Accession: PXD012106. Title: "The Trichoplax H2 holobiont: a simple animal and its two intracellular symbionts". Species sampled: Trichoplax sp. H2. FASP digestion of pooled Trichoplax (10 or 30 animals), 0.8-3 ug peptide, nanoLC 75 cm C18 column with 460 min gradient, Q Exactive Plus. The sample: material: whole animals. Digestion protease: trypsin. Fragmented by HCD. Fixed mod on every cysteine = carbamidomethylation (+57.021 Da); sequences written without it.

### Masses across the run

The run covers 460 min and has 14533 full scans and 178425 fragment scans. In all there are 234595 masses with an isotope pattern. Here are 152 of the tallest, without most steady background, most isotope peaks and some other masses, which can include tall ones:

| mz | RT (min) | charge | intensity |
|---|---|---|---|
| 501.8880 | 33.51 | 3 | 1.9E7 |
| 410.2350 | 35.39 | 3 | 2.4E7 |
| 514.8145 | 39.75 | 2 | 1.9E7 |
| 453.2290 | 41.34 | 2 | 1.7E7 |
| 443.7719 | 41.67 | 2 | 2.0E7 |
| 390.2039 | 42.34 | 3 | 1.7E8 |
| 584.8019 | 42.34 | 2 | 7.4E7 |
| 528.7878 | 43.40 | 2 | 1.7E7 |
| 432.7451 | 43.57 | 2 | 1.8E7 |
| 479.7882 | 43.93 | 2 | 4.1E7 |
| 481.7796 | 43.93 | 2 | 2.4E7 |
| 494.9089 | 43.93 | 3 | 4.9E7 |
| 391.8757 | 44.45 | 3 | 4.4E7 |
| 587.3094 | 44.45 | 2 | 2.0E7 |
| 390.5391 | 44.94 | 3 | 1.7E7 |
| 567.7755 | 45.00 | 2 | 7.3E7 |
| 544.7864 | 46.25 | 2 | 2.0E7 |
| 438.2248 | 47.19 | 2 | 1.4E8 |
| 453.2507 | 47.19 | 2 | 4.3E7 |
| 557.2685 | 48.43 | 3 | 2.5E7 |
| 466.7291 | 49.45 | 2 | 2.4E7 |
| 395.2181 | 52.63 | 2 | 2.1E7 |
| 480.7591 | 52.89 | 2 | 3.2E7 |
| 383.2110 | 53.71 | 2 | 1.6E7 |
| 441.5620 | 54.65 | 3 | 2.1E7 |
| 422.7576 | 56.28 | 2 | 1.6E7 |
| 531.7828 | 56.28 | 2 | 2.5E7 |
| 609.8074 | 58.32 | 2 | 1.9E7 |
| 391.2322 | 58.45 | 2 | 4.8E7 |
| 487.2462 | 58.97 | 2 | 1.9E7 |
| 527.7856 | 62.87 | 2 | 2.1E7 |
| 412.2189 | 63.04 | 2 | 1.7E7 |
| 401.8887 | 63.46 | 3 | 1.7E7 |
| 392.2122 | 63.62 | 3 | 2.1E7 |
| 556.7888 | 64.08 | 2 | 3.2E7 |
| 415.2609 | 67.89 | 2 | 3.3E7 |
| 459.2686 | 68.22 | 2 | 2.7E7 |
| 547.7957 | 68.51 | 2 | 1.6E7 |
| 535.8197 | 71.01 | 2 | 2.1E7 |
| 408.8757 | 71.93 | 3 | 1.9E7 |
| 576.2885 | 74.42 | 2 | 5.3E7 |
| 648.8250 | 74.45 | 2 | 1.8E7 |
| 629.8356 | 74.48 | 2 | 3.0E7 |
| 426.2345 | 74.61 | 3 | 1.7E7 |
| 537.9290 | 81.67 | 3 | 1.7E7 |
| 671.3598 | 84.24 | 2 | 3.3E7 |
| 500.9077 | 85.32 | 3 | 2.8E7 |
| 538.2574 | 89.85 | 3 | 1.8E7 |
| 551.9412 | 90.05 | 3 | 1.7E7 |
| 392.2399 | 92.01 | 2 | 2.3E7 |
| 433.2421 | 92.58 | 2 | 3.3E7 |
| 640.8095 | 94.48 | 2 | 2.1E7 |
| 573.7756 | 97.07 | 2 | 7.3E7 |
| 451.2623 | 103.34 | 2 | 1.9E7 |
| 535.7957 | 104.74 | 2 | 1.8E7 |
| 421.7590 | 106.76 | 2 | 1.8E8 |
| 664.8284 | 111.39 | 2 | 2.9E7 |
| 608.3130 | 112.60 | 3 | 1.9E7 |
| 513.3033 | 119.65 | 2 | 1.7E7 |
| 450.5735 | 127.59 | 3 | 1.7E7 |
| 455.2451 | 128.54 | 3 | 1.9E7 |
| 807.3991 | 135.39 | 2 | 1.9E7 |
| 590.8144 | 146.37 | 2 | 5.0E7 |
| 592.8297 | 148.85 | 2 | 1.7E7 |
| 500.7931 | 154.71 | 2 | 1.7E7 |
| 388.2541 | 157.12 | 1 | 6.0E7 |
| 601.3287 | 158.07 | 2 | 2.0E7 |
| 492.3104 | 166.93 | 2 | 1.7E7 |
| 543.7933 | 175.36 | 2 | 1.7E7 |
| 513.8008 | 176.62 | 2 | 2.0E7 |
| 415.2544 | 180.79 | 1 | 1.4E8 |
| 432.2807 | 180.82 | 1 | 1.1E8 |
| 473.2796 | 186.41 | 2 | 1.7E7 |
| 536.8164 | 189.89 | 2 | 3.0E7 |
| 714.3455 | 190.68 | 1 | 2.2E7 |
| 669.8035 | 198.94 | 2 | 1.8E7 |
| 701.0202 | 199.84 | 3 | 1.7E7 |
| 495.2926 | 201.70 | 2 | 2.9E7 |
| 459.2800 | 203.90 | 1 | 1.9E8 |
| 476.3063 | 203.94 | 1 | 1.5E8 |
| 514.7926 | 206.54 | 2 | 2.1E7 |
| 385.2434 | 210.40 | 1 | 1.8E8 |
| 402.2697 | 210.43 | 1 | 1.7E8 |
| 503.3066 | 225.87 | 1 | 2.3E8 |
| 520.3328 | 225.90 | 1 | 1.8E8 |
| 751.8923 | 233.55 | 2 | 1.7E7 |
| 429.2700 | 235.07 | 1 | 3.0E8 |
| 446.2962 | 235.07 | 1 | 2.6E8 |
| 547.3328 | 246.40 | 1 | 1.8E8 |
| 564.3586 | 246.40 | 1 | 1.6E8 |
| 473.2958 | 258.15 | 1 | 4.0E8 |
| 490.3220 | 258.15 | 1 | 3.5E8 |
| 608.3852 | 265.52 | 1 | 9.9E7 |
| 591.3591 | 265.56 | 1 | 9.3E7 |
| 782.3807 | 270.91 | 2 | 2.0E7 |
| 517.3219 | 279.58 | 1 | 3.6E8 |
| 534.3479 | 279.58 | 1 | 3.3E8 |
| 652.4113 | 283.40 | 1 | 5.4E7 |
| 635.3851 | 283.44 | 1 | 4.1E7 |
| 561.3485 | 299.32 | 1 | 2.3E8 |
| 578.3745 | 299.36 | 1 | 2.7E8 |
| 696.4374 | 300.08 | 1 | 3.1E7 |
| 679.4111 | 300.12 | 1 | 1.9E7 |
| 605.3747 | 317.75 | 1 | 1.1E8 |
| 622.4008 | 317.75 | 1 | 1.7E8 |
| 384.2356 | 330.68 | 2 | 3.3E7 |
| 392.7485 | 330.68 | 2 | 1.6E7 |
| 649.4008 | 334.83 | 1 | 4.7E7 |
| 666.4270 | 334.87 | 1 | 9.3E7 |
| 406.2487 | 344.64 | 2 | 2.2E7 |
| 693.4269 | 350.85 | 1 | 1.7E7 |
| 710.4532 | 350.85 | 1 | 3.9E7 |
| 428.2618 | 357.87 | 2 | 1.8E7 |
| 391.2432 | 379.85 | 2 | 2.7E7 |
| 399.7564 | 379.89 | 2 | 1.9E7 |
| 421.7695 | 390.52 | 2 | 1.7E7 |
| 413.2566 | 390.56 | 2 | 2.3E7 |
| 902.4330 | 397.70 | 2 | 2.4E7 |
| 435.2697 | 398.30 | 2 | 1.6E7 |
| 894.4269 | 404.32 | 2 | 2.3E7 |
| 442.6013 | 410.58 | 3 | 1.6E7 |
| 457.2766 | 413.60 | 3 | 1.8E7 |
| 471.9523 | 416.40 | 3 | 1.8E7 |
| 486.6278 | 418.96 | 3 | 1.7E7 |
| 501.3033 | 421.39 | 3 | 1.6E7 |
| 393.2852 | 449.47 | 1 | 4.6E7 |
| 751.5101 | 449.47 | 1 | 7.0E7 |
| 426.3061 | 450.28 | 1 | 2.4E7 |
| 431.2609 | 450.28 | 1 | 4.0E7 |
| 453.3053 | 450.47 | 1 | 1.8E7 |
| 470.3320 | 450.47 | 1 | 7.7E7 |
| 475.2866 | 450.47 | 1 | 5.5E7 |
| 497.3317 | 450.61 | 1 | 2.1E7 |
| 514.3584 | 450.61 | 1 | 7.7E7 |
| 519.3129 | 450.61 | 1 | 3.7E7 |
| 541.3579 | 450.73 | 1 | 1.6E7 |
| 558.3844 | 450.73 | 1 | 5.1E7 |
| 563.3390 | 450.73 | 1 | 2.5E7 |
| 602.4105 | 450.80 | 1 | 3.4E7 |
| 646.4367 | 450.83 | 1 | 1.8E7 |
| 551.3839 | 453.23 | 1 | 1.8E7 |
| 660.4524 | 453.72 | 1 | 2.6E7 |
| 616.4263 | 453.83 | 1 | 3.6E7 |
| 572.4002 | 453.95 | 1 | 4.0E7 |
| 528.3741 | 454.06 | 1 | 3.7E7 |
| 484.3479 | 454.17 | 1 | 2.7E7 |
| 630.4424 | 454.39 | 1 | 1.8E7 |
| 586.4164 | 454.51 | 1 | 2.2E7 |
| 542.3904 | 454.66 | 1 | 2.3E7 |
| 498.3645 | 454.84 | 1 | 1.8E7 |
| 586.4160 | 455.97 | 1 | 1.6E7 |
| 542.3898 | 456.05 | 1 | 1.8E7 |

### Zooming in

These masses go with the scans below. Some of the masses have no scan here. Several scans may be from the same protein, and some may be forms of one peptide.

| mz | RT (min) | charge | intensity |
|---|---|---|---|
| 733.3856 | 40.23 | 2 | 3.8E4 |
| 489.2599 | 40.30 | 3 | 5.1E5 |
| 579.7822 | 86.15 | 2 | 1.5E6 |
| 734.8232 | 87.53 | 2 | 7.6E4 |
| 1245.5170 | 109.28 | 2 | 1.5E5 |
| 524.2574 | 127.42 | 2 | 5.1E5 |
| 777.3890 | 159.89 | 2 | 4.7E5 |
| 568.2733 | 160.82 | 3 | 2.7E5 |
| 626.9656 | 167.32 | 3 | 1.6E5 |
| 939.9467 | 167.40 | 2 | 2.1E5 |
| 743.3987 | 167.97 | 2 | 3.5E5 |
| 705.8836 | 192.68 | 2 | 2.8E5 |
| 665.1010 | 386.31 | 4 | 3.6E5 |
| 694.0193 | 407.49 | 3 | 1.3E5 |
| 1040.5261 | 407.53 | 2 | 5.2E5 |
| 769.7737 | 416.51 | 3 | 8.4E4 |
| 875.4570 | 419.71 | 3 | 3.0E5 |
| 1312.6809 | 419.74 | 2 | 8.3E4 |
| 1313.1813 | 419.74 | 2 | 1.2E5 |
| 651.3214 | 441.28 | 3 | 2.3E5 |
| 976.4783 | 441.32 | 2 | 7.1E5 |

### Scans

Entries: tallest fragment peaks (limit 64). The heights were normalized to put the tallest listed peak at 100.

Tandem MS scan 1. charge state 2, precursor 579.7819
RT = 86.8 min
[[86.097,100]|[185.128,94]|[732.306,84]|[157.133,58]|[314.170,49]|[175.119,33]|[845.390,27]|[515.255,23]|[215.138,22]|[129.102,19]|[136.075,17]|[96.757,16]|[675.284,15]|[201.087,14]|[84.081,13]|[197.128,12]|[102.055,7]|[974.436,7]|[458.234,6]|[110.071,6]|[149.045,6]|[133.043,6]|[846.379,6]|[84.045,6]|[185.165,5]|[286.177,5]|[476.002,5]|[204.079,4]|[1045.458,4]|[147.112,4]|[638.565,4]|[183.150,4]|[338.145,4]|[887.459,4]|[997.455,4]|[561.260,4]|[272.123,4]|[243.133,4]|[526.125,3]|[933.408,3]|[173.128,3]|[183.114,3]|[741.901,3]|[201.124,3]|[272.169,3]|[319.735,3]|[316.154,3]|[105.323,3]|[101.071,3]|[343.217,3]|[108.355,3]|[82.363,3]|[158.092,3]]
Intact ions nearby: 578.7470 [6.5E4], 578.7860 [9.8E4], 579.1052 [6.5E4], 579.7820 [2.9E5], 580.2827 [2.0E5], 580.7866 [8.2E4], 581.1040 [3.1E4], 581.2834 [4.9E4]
Candidate peptides:
#1 LAEIGCGPGER | near certain, 99%
Protein: Methyltransferase domain-containing protein (TRIADDRAFT_56142, B3RXA7, Trichoplax adhaerens)
Peak assignments: {"84.045": "imm(E-H2O)", "86.097": "imm(L/I)", "102.055": "imm(E)", "133.043": "imm(C(cam))", "157.133": "a2", "158.092": "y1-NH3", "175.119": "y1", "185.128": "b2", "201.087": "int(AE)", "215.138": "int(EI-CO)", "243.133": "int(EI)", "286.177": "a3", "314.170": "b3", "338.145": "y6++", "458.234": "y4", "515.255": "y5", "675.284": "y6", "732.306": "y7", "845.390": "y8", "974.436": "y9", "1045.458": "y10"}

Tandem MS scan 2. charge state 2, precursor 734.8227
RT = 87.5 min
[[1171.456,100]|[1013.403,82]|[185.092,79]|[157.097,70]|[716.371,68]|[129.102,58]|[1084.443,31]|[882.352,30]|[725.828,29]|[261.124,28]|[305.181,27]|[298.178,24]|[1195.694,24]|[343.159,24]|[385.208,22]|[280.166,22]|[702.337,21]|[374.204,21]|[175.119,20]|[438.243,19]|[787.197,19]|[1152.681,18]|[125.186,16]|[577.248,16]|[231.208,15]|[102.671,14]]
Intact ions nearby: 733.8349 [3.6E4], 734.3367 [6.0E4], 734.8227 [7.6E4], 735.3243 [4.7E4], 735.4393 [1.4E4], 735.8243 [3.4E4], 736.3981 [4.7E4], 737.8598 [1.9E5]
Candidate peptides:
#1 SPISAMCTNSDGTK | very likely, 90%
Protein: Small-subunit processome Utp12 domain-containing protein (TRIADDRAFT_51818, B3RKZ1, Trichoplax adhaerens)
Peak assignments: {"129.102": "y1-H2O", "157.097": "a2", "185.092": "b2", "280.166": "b3-H2O", "298.178": "b3", "305.181": "y3", "385.208": "b4", "438.243": "b5-H2O", "725.828": "p-H2O++", "882.352": "y8", "1013.403": "y9", "1084.443": "y10", "1171.456": "y11"}

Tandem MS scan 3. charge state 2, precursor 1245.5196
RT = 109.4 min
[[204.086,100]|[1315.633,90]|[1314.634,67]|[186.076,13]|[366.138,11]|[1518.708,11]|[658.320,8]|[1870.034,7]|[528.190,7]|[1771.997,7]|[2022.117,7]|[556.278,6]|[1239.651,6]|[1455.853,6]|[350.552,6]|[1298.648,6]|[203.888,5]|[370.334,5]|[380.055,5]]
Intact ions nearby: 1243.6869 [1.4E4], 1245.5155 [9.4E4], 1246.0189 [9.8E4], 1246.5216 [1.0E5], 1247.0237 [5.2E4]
Candidate peptides: unidentified

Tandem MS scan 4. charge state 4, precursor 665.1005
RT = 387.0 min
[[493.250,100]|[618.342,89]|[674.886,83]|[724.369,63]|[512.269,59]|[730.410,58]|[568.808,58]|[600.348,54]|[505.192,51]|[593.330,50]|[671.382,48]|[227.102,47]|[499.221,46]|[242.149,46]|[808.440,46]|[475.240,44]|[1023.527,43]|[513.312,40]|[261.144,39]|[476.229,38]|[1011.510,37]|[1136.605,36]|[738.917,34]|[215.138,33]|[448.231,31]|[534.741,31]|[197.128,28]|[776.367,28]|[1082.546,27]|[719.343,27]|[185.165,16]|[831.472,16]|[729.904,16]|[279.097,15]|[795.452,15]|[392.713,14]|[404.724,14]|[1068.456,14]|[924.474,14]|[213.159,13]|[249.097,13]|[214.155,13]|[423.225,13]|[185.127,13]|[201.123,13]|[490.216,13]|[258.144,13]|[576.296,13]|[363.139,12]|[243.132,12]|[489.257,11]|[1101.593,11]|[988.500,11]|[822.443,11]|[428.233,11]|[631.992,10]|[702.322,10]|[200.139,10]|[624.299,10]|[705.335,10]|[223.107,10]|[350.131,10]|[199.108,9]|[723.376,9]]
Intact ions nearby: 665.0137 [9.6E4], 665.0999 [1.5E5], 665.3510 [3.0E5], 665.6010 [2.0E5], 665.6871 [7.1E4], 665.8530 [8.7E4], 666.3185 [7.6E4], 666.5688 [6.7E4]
Candidate peptides:
#1 QHGGIPEYDALQIVLSQHASPQLR | near certain, 99%
Protein: Methyltransferase domain-containing protein (TRIADDRAFT_56142, B3RXA7, Trichoplax adhaerens)
Peak assignments: {"185.127": "int(AL)", "185.165": "int(IV-CO)", "199.108": "int(PE-CO)", "201.123": "int(LS)", "213.159": "int(IV)", "214.155": "int(LQ-CO)", "227.102": "int(PE)", "242.149": "int(LQ)", "249.097": "b2-NH3", "279.097": "int(YD)", "350.131": "int(YDA)", "363.139": "b4-NH3", "404.724": "y7++", "475.240": "b5-H2O", "476.229": "b5-NH3", "490.216": "b9-H2O++", "493.250": "b5", "499.221": "b9++", "505.192": "int(PEYD)", "512.269": "y9++", "513.312": "y4", "534.741": "b10++", "568.808": "y10++", "600.348": "y5", "618.342": "y11++", "671.382": "y6", "674.886": "y12++", "702.322": "b7-NH3", "719.343": "b7", "729.904": "y13-H2O++", "730.410": "y13-NH3++", "738.917": "y13++", "795.452": "y14++", "808.440": "y7", "1023.527": "y9", "1068.456": "b10", "1136.605": "y10"}

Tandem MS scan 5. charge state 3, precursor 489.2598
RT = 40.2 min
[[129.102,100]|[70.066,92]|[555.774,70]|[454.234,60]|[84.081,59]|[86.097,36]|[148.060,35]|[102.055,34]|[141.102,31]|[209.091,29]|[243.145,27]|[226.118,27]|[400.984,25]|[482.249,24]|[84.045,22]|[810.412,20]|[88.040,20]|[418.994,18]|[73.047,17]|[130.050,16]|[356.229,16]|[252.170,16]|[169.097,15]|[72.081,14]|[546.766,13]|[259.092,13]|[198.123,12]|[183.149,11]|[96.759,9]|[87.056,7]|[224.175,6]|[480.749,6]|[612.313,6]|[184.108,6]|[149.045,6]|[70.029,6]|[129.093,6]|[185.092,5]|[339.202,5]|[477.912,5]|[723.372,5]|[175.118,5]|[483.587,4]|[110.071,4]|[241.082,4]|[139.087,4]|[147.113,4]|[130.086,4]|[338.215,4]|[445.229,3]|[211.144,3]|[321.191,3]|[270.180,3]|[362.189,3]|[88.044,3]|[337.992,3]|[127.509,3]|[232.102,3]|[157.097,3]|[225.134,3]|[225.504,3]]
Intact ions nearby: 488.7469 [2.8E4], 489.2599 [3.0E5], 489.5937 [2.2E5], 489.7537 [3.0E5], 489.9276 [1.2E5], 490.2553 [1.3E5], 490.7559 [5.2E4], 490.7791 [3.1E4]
Candidate peptides:
#1 KNLPEYQVAFEK | likely, 80%
#2 another sequence or form | long shot, 20%
Protein: AAA+ ATPase domain-containing protein (TRIADDRAFT_19158, B3RM51, Trichoplax adhaerens), if the peptide is right
Peak assignments: {"70.066": "imm(P)", "72.081": "imm(V)", "84.045": "imm(E-H2O)", "84.081": "imm(K-NH3)", "86.097": "imm(L/I)", "87.056": "imm(N)", "102.055": "imm(E)", "129.102": "y1-H2O", "130.086": "y1-NH3", "147.113": "y1", "225.134": "b2-H2O", "226.118": "b2-NH3", "243.145": "b2", "338.215": "b3-H2O", "339.202": "b3-NH3", "356.229": "b3", "483.587": "p-NH3+++", "546.766": "y9-H2O++", "555.774": "y9++", "612.313": "y10++"}

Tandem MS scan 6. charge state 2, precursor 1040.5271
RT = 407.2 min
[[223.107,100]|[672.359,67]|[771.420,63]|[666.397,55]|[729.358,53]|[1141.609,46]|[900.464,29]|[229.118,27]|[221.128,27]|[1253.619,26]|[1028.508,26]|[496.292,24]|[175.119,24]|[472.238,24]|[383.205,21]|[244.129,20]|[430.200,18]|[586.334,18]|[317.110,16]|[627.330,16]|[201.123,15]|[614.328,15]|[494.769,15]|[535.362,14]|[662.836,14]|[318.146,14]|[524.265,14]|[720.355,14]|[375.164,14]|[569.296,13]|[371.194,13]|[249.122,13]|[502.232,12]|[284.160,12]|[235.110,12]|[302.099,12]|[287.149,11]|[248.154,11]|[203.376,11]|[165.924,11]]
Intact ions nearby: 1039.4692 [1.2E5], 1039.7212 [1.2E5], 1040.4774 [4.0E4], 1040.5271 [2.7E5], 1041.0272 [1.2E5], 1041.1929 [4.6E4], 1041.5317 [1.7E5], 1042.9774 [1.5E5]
Candidate peptides:
#1 KDVESIVEQLNSDVLSTFG | near certain, 99%
Protein: Methyltransferase domain-containing protein (TRIADDRAFT_56142, B3RXA7, Trichoplax adhaerens)
Peak assignments: {"201.123": "int(SI)", "221.128": "int(TF-CO)", "223.107": "y2", "229.118": "int(VE)", "244.129": "b2", "249.122": "int(TF)", "317.110": "int(NSD)", "371.194": "int(EQL)", "472.238": "b4", "524.265": "y5", "662.836": "b12-H2O++", "672.359": "b6", "720.355": "y7-H2O", "729.358": "b13++", "771.420": "b7", "900.464": "b8", "1141.609": "b10"}

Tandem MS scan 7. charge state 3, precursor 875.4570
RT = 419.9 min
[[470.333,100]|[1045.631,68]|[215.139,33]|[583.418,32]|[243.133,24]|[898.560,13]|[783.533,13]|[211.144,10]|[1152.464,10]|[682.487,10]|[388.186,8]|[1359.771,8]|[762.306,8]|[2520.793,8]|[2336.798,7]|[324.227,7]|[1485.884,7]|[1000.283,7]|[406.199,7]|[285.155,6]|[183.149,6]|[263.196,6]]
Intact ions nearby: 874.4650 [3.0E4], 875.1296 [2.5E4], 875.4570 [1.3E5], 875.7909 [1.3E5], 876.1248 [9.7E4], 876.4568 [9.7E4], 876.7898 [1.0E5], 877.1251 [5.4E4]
Candidate peptides:
#1 ELYMDQSDIGLNSLFDTVLPIIK | very likely, 90%
Protein: Methyltransferase domain-containing protein (TRIADDRAFT_56142, B3RXA7, Trichoplax adhaerens)
Peak assignments: {"183.149": "int(LP-CO)", "211.144": "int(LP)", "215.139": "a2", "243.133": "b2", "285.155": "int(GLN)", "324.227": "int(LPI)", "388.186": "b3-H2O", "406.199": "b3", "470.333": "y4", "583.418": "y5", "682.487": "y6", "762.306": "b6-H2O", "783.533": "y7", "898.560": "y8", "1045.631": "y9", "1359.771": "y12"}

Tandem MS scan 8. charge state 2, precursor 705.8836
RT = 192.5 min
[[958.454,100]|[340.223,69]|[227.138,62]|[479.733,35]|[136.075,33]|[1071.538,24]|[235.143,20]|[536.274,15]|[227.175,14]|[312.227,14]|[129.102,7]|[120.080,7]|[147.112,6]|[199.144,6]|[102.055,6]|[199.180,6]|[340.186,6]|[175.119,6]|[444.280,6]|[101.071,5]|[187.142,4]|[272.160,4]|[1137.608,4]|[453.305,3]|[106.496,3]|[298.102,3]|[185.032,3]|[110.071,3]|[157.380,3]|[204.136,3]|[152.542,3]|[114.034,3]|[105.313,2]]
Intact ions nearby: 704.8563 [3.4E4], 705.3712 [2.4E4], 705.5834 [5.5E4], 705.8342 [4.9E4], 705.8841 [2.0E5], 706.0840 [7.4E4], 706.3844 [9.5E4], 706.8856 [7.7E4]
Candidate peptides:
#1 (ac)-AIILPNEDEAKR | very likely, 90%
Protein: Importin N-terminal domain-containing protein (TRIADDRAFT_51014, B3SAB4, Trichoplax adhaerens)
Peak assignments: {"102.055": "imm(E)", "175.119": "y1", "199.144": "a2", "199.180": "int(II-CO)", "227.138": "b2", "227.175": "int(II)", "312.227": "a3", "340.223": "b3", "453.305": "b4", "479.733": "y8++", "536.274": "y9++", "958.454": "y8", "1071.538": "y9"}

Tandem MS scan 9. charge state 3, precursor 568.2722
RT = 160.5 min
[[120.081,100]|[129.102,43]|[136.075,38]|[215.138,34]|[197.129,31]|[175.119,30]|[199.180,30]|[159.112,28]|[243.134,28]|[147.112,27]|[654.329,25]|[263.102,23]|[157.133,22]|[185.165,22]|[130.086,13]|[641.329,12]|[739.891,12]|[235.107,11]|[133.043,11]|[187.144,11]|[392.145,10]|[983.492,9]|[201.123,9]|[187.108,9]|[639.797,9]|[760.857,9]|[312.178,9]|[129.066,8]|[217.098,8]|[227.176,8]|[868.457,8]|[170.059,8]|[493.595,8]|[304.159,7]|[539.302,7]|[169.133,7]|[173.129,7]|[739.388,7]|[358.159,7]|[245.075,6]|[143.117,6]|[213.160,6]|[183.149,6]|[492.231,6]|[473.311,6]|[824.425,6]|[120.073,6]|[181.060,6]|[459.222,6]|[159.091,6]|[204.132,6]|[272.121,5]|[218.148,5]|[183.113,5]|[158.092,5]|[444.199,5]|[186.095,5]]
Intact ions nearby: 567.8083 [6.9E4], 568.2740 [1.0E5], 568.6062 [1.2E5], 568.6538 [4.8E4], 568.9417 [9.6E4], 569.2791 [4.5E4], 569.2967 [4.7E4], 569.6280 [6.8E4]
Candidate peptides:
#1 FDELSQDTIDNIHR | near certain, 99%
Protein: Methyltransferase domain-containing protein (TRIADDRAFT_56142, B3RXA7, Trichoplax adhaerens)
Peak assignments: {"120.081": "imm(F)", "158.092": "y1-NH3", "175.119": "y1", "235.107": "a2", "263.102": "b2", "312.178": "y2", "358.159": "int(DEL)", "392.145": "b3", "539.302": "y4", "654.329": "y5", "868.457": "y7", "983.492": "y8"}

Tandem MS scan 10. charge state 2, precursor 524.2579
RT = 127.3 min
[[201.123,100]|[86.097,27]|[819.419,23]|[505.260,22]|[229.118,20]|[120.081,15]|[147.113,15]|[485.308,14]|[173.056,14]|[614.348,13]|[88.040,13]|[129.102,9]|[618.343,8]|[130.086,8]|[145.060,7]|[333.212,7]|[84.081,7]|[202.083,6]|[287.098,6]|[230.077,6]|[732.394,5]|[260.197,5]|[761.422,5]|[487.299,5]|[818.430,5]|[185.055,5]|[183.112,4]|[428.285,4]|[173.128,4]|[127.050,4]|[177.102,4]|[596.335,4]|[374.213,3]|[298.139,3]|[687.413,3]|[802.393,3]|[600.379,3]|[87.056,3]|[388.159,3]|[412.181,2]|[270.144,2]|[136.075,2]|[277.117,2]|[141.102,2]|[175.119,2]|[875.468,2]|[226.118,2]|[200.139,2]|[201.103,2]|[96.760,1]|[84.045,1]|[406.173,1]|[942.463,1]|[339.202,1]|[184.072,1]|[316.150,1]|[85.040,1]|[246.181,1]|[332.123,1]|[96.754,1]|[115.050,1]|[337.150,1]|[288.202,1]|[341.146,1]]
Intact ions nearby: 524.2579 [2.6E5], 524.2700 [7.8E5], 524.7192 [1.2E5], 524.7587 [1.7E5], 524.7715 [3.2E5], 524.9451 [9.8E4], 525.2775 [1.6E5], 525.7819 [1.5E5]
Candidate peptides:
#1 DGGGFEGPALK | near certain, 99%
Protein: Peripheral-type benzodiazepine receptor (TRIADDRAFT_63738, B3RRN2, Trichoplax adhaerens)
Peak assignments: {"84.045": "imm(E-H2O)", "84.081": "imm(K-NH3)", "86.097": "imm(L/I)", "88.040": "a1", "120.081": "imm(F)", "129.102": "y1-H2O", "130.086": "y1-NH3", "145.060": "a2", "147.113": "y1", "173.056": "b2", "202.083": "a3", "226.118": "int(GPA)", "230.077": "b3", "260.197": "y2", "287.098": "b4", "339.202": "int(GPAL)", "428.285": "y4", "485.308": "y5", "596.335": "y6-H2O", "614.348": "y6", "761.422": "y7", "818.430": "y8", "875.468": "y9"}
Probably co-isolated: DLSNIGDSVK [z=2] - b2 229.118, y2 246.181, b3 316.150, y3 333.212, y5 505.260, y6 618.343, y8 819.419

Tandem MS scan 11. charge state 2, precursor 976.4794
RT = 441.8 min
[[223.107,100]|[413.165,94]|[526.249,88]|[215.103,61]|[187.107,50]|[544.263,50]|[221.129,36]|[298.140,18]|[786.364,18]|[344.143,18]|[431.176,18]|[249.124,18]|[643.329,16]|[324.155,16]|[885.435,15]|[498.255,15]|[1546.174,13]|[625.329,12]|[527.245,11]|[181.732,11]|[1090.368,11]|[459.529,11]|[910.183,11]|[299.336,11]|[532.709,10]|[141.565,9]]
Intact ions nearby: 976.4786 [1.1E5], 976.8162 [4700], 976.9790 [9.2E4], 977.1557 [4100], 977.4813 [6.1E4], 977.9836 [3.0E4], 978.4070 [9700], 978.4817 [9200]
Relative to scan 6, this peptide measures about 128.10 Da lighter. Shared peaks include that scan's y2. Shifted by that mass: scan 6's b4 to 344.143 (b3 here), b6 to 544.263 (b5 here), b7 to 643.329 (b6 here).
Candidate peptides:
#1 DVESIVEQLNSDVLSTFG | very likely, 90%
Protein: Methyltransferase domain-containing protein (TRIADDRAFT_56142, B3RXA7, Trichoplax adhaerens)
Peak assignments: {"187.107": "a2", "215.103": "b2", "221.129": "int(TF-CO)", "223.107": "y2", "249.124": "int(TF)", "324.155": "y3", "344.143": "b3", "413.165": "b4-H2O", "431.176": "b4", "526.249": "b5-H2O", "544.263": "b5", "643.329": "b6"}

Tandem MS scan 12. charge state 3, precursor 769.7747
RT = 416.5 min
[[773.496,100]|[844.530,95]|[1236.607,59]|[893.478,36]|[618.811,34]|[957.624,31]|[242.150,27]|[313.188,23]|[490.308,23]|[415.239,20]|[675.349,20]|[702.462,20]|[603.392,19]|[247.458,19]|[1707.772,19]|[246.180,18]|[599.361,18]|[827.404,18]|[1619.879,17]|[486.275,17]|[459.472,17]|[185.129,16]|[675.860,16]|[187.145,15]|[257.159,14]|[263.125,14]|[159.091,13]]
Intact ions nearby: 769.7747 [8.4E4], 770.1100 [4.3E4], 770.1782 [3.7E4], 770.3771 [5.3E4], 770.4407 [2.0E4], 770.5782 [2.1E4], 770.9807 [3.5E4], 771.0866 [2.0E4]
Candidate peptides:
#1 ALQKPEPEVEDLLAAVIMIVK via the M+1 peak | near certain, 99%
Protein: AAA+ ATPase domain-containing protein (TRIADDRAFT_19158, B3RM51, Trichoplax adhaerens)
Peak assignments: {"185.129": "b2", "242.150": "int(LQ)", "246.180": "y2", "313.188": "b3", "415.239": "int(AVIM)", "490.308": "y4", "603.392": "y5", "618.811": "b11++", "675.349": "b12++", "702.462": "y6", "773.496": "y7", "844.530": "y8", "893.478": "b8", "957.624": "y9", "1236.607": "b11"}

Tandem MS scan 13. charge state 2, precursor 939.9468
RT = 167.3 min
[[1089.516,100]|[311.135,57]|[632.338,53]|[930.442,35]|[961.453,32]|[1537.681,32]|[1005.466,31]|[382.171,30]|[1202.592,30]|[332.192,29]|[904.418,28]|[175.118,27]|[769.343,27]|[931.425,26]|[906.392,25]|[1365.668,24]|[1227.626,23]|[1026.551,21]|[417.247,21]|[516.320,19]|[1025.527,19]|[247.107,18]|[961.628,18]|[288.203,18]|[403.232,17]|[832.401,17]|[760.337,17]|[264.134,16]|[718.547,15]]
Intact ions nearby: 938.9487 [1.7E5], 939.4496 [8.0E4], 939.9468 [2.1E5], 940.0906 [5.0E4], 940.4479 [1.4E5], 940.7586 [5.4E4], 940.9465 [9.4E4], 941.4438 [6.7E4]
Candidate peptides:
#1 APSGNSYIQEAESQEIR | near certain, 99%
Protein: Uncharacterized protein (TRIADDRAFT_24456, B3RVY3, Trichoplax adhaerens)
Peak assignments: {"175.118": "y1", "288.203": "y2", "417.247": "y3", "632.338": "y5", "832.401": "y7", "904.418": "y16++", "931.425": "p-NH3++", "961.453": "y8", "1089.516": "y9", "1202.592": "y10", "1365.668": "y11"}

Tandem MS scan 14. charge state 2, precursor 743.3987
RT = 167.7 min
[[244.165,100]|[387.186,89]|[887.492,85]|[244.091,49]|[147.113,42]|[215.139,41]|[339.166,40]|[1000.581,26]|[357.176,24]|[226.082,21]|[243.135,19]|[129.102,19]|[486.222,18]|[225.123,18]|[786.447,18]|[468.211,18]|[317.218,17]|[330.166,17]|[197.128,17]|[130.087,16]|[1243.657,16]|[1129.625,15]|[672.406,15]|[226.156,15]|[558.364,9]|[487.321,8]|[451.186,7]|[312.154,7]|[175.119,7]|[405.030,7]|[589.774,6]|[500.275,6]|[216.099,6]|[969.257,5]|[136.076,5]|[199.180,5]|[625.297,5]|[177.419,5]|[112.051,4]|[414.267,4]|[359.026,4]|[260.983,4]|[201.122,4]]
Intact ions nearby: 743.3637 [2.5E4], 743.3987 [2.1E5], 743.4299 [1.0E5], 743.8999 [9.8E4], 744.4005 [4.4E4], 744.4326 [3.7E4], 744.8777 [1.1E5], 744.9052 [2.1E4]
Candidate peptides:
#1 ELNEITNNAGLAVK | near certain, 99%
Protein: Methyltransferase domain-containing protein (TRIADDRAFT_56142, B3RXA7, Trichoplax adhaerens)
Peak assignments: {"129.102": "y1-H2O", "130.087": "y1-NH3", "147.113": "y1", "215.139": "a2", "216.099": "int(TN)", "225.123": "b2-H2O", "226.082": "int(NE-H2O)", "243.135": "b2", "244.091": "int(NE)", "317.218": "y3", "339.166": "b3-H2O", "357.176": "b3", "468.211": "b4-H2O", "486.222": "b4", "487.321": "y5", "558.364": "y6", "672.406": "y7", "786.447": "y8", "887.492": "y9", "1000.581": "y10", "1129.625": "y11", "1243.657": "y12"}

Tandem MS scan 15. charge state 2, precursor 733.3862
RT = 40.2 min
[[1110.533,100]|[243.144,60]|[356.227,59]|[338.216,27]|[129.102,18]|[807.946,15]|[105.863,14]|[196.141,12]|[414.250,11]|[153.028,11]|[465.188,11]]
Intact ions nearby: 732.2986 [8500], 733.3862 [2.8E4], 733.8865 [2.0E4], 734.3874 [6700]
Candidate peptides:
#1 KNLPEYQVAFEK | toss-up, 60%
#2 another sequence or form | toss-up, 40%
Protein: AAA+ ATPase domain-containing protein (TRIADDRAFT_19158, B3RM51, Trichoplax adhaerens), if the peptide is right
Peak assignments: {"129.102": "y1-H2O", "243.144": "b2", "338.216": "b3-H2O", "356.227": "b3", "1110.533": "y9"}

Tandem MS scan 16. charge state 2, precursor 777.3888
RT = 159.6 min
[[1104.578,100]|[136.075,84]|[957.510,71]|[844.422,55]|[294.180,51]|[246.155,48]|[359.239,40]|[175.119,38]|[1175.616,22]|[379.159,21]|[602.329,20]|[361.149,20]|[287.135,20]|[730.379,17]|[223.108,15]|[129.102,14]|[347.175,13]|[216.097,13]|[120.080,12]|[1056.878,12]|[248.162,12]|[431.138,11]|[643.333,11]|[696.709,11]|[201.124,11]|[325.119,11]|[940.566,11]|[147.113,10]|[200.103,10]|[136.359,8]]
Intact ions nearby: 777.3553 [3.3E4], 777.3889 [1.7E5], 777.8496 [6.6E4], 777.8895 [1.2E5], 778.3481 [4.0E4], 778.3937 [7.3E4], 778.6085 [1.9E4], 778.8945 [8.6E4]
Candidate peptides:
#1 YSQAFLNQQDIAR | near certain, 99%
Protein: Methyltransferase domain-containing protein (TRIADDRAFT_56142, B3RXA7, Trichoplax adhaerens)
Peak assignments: {"120.080": "imm(F)", "136.075": "imm(Y)", "175.119": "y1", "200.103": "int(QA)", "216.097": "int(SQ)", "223.108": "a2", "246.155": "y2", "287.135": "int(SQA)", "359.239": "y3", "361.149": "b3-H2O", "379.159": "b3", "602.329": "y5", "643.333": "y11-H2O++", "730.379": "y6", "844.422": "y7", "957.510": "y8", "1104.578": "y9", "1175.616": "y10"}

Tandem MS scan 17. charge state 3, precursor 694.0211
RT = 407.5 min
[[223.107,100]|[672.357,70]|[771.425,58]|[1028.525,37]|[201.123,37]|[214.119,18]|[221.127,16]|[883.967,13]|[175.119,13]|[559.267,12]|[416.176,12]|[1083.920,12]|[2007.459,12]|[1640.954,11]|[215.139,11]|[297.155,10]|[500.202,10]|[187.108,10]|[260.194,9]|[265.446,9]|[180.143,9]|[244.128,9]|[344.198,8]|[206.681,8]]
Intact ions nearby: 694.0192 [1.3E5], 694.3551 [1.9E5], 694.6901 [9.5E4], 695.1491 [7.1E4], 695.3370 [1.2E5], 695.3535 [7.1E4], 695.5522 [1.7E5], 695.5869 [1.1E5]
The same neutral mass as scan 6, at another charge and at about the same time. Shared peaks include scan 6's b2, b6, b7 and y2.
Candidate peptides:
#1 KDVESIVEQLNSDVLSTFG | very likely, 90%
Protein: Methyltransferase domain-containing protein (TRIADDRAFT_56142, B3RXA7, Trichoplax adhaerens)
Peak assignments: {"201.123": "int(SI)", "223.107": "y2", "244.128": "b2", "416.176": "int(NSDV)", "559.267": "b5", "672.357": "b6", "771.425": "b7", "1028.525": "b9"}

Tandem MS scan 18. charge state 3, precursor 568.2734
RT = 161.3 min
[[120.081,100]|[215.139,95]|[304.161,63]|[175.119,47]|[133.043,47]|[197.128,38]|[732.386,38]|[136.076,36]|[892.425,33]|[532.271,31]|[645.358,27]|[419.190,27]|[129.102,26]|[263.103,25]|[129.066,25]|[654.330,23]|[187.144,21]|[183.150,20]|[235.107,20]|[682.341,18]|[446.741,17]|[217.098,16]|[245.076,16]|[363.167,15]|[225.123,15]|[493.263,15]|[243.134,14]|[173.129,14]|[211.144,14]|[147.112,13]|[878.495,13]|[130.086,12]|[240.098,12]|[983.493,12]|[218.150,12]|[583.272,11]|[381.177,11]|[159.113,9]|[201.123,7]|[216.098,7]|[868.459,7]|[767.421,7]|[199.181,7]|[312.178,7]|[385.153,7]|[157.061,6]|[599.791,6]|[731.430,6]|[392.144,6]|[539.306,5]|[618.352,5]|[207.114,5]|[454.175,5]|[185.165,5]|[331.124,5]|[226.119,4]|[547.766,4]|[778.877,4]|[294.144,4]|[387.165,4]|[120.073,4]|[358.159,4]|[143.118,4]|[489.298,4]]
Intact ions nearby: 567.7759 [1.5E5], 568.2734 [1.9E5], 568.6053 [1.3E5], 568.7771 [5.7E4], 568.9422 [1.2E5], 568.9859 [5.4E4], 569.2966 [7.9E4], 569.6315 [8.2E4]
Same precursor as scan 9. Recurring here: that scan's b2, b3, y1, y2, y4, y5, y7 and y8.
Candidate peptides:
#1 FDELSQDTIDNIHR | near certain, 99%
Protein: Methyltransferase domain-containing protein (TRIADDRAFT_56142, B3RXA7, Trichoplax adhaerens)
Peak assignments: {"120.081": "imm(F)", "175.119": "y1", "235.107": "a2", "263.103": "b2", "312.178": "y2", "331.124": "int(SQD)", "358.159": "int(DEL)", "392.144": "b3", "539.306": "y4", "547.766": "y9-NH3++", "599.791": "y10++", "654.330": "y5", "767.421": "y6", "868.459": "y7", "983.493": "y8"}
Probably co-isolated: EICSLLDER [z=2] - b2 243.134, y2 304.161, y3 419.190, y4 532.271, y5 645.358, y6 732.386, y7 892.425

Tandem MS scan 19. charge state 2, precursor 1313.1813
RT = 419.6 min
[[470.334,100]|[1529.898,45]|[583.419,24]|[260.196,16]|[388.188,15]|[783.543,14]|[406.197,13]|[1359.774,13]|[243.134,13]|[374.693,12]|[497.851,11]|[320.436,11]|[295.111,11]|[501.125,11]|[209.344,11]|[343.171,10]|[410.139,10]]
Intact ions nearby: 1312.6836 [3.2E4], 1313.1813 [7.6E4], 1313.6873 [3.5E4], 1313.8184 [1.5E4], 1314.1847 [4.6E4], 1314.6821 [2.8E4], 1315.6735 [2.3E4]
Candidate peptides:
#1 ELYMDQSDIGLNSLFDTVLPIIK via the M+1 peak | very likely, 90%
Protein: Methyltransferase domain-containing protein (TRIADDRAFT_56142, B3RXA7, Trichoplax adhaerens)
Peak assignments: {"243.134": "b2", "260.196": "y2", "295.111": "int(YM)", "388.188": "b3-H2O", "406.197": "b3", "410.139": "int(YMD)", "470.334": "y4", "583.419": "y5", "783.543": "y7", "1359.774": "y12", "1529.898": "y14"}

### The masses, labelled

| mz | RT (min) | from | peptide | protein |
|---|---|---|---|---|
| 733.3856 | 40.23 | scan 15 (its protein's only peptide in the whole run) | KNLPEYQVAFEK (uncertain) | AAA+ ATPase domain-containing protein (B3RM51), if the peptide is right (rests on one peptide) |
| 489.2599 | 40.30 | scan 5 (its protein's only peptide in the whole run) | KNLPEYQVAFEK (uncertain) | AAA+ ATPase domain-containing protein (B3RM51), if the peptide is right (rests on one peptide) |
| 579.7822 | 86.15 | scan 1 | LAEIGCGPGER | Methyltransferase domain-containing protein (B3RXA7) |
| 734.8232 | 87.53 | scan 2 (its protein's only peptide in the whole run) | SPISAMCTNSDGTK | Small-subunit processome Utp12 domain-containing protein (B3RKZ1) (rests on one peptide) |
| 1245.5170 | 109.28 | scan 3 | not assigned | - |
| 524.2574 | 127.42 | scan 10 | DGGGFEGPALK | Peripheral-type benzodiazepine receptor (B3RRN2) |
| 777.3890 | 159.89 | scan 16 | YSQAFLNQQDIAR | Methyltransferase domain-containing protein (B3RXA7) |
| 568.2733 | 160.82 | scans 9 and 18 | FDELSQDTIDNIHR | Methyltransferase domain-containing protein (B3RXA7) |
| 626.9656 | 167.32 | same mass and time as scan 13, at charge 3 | APSGNSYIQEAESQEIR | Uncharacterized protein (B3RVY3) |
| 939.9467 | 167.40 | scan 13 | APSGNSYIQEAESQEIR | Uncharacterized protein (B3RVY3) |
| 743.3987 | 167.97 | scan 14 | ELNEITNNAGLAVK | Methyltransferase domain-containing protein (B3RXA7) |
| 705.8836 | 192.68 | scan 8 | (ac)-AIILPNEDEAKR | Importin N-terminal domain-containing protein (B3SAB4) |
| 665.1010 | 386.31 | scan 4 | QHGGIPEYDALQIVLSQHASPQLR | Methyltransferase domain-containing protein (B3RXA7) |
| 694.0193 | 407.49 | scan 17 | KDVESIVEQLNSDVLSTFG | Methyltransferase domain-containing protein (B3RXA7) |
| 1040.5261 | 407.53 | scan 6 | KDVESIVEQLNSDVLSTFG | Methyltransferase domain-containing protein (B3RXA7) |
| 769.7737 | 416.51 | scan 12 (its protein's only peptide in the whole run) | ALQKPEPEVEDLLAAVIMIVK via the M+1 peak | AAA+ ATPase domain-containing protein (B3RM51) (rests on one peptide) |
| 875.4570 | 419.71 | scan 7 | ELYMDQSDIGLNSLFDTVLPIIK | Methyltransferase domain-containing protein (B3RXA7) |
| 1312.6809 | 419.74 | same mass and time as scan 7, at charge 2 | ELYMDQSDIGLNSLFDTVLPIIK | Methyltransferase domain-containing protein (B3RXA7) |
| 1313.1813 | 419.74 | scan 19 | ELYMDQSDIGLNSLFDTVLPIIK via the M+1 peak | Methyltransferase domain-containing protein (B3RXA7) |
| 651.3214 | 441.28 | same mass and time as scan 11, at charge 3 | DVESIVEQLNSDVLSTFG | Methyltransferase domain-containing protein (B3RXA7) |
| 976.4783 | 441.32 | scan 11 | DVESIVEQLNSDVLSTFG | Methyltransferase domain-containing protein (B3RXA7) |

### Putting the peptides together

- Scans 1, 4, 6, 7, 9, 11, 14, 16, 17, 18 and 19: 8 peptides of Methyltransferase domain-containing protein (TRIADDRAFT_56142, B3RXA7, Trichoplax adhaerens). These scans cover residues 31-41, 88-101, 252-264, 269-282 and 293-358 of its 358 residues.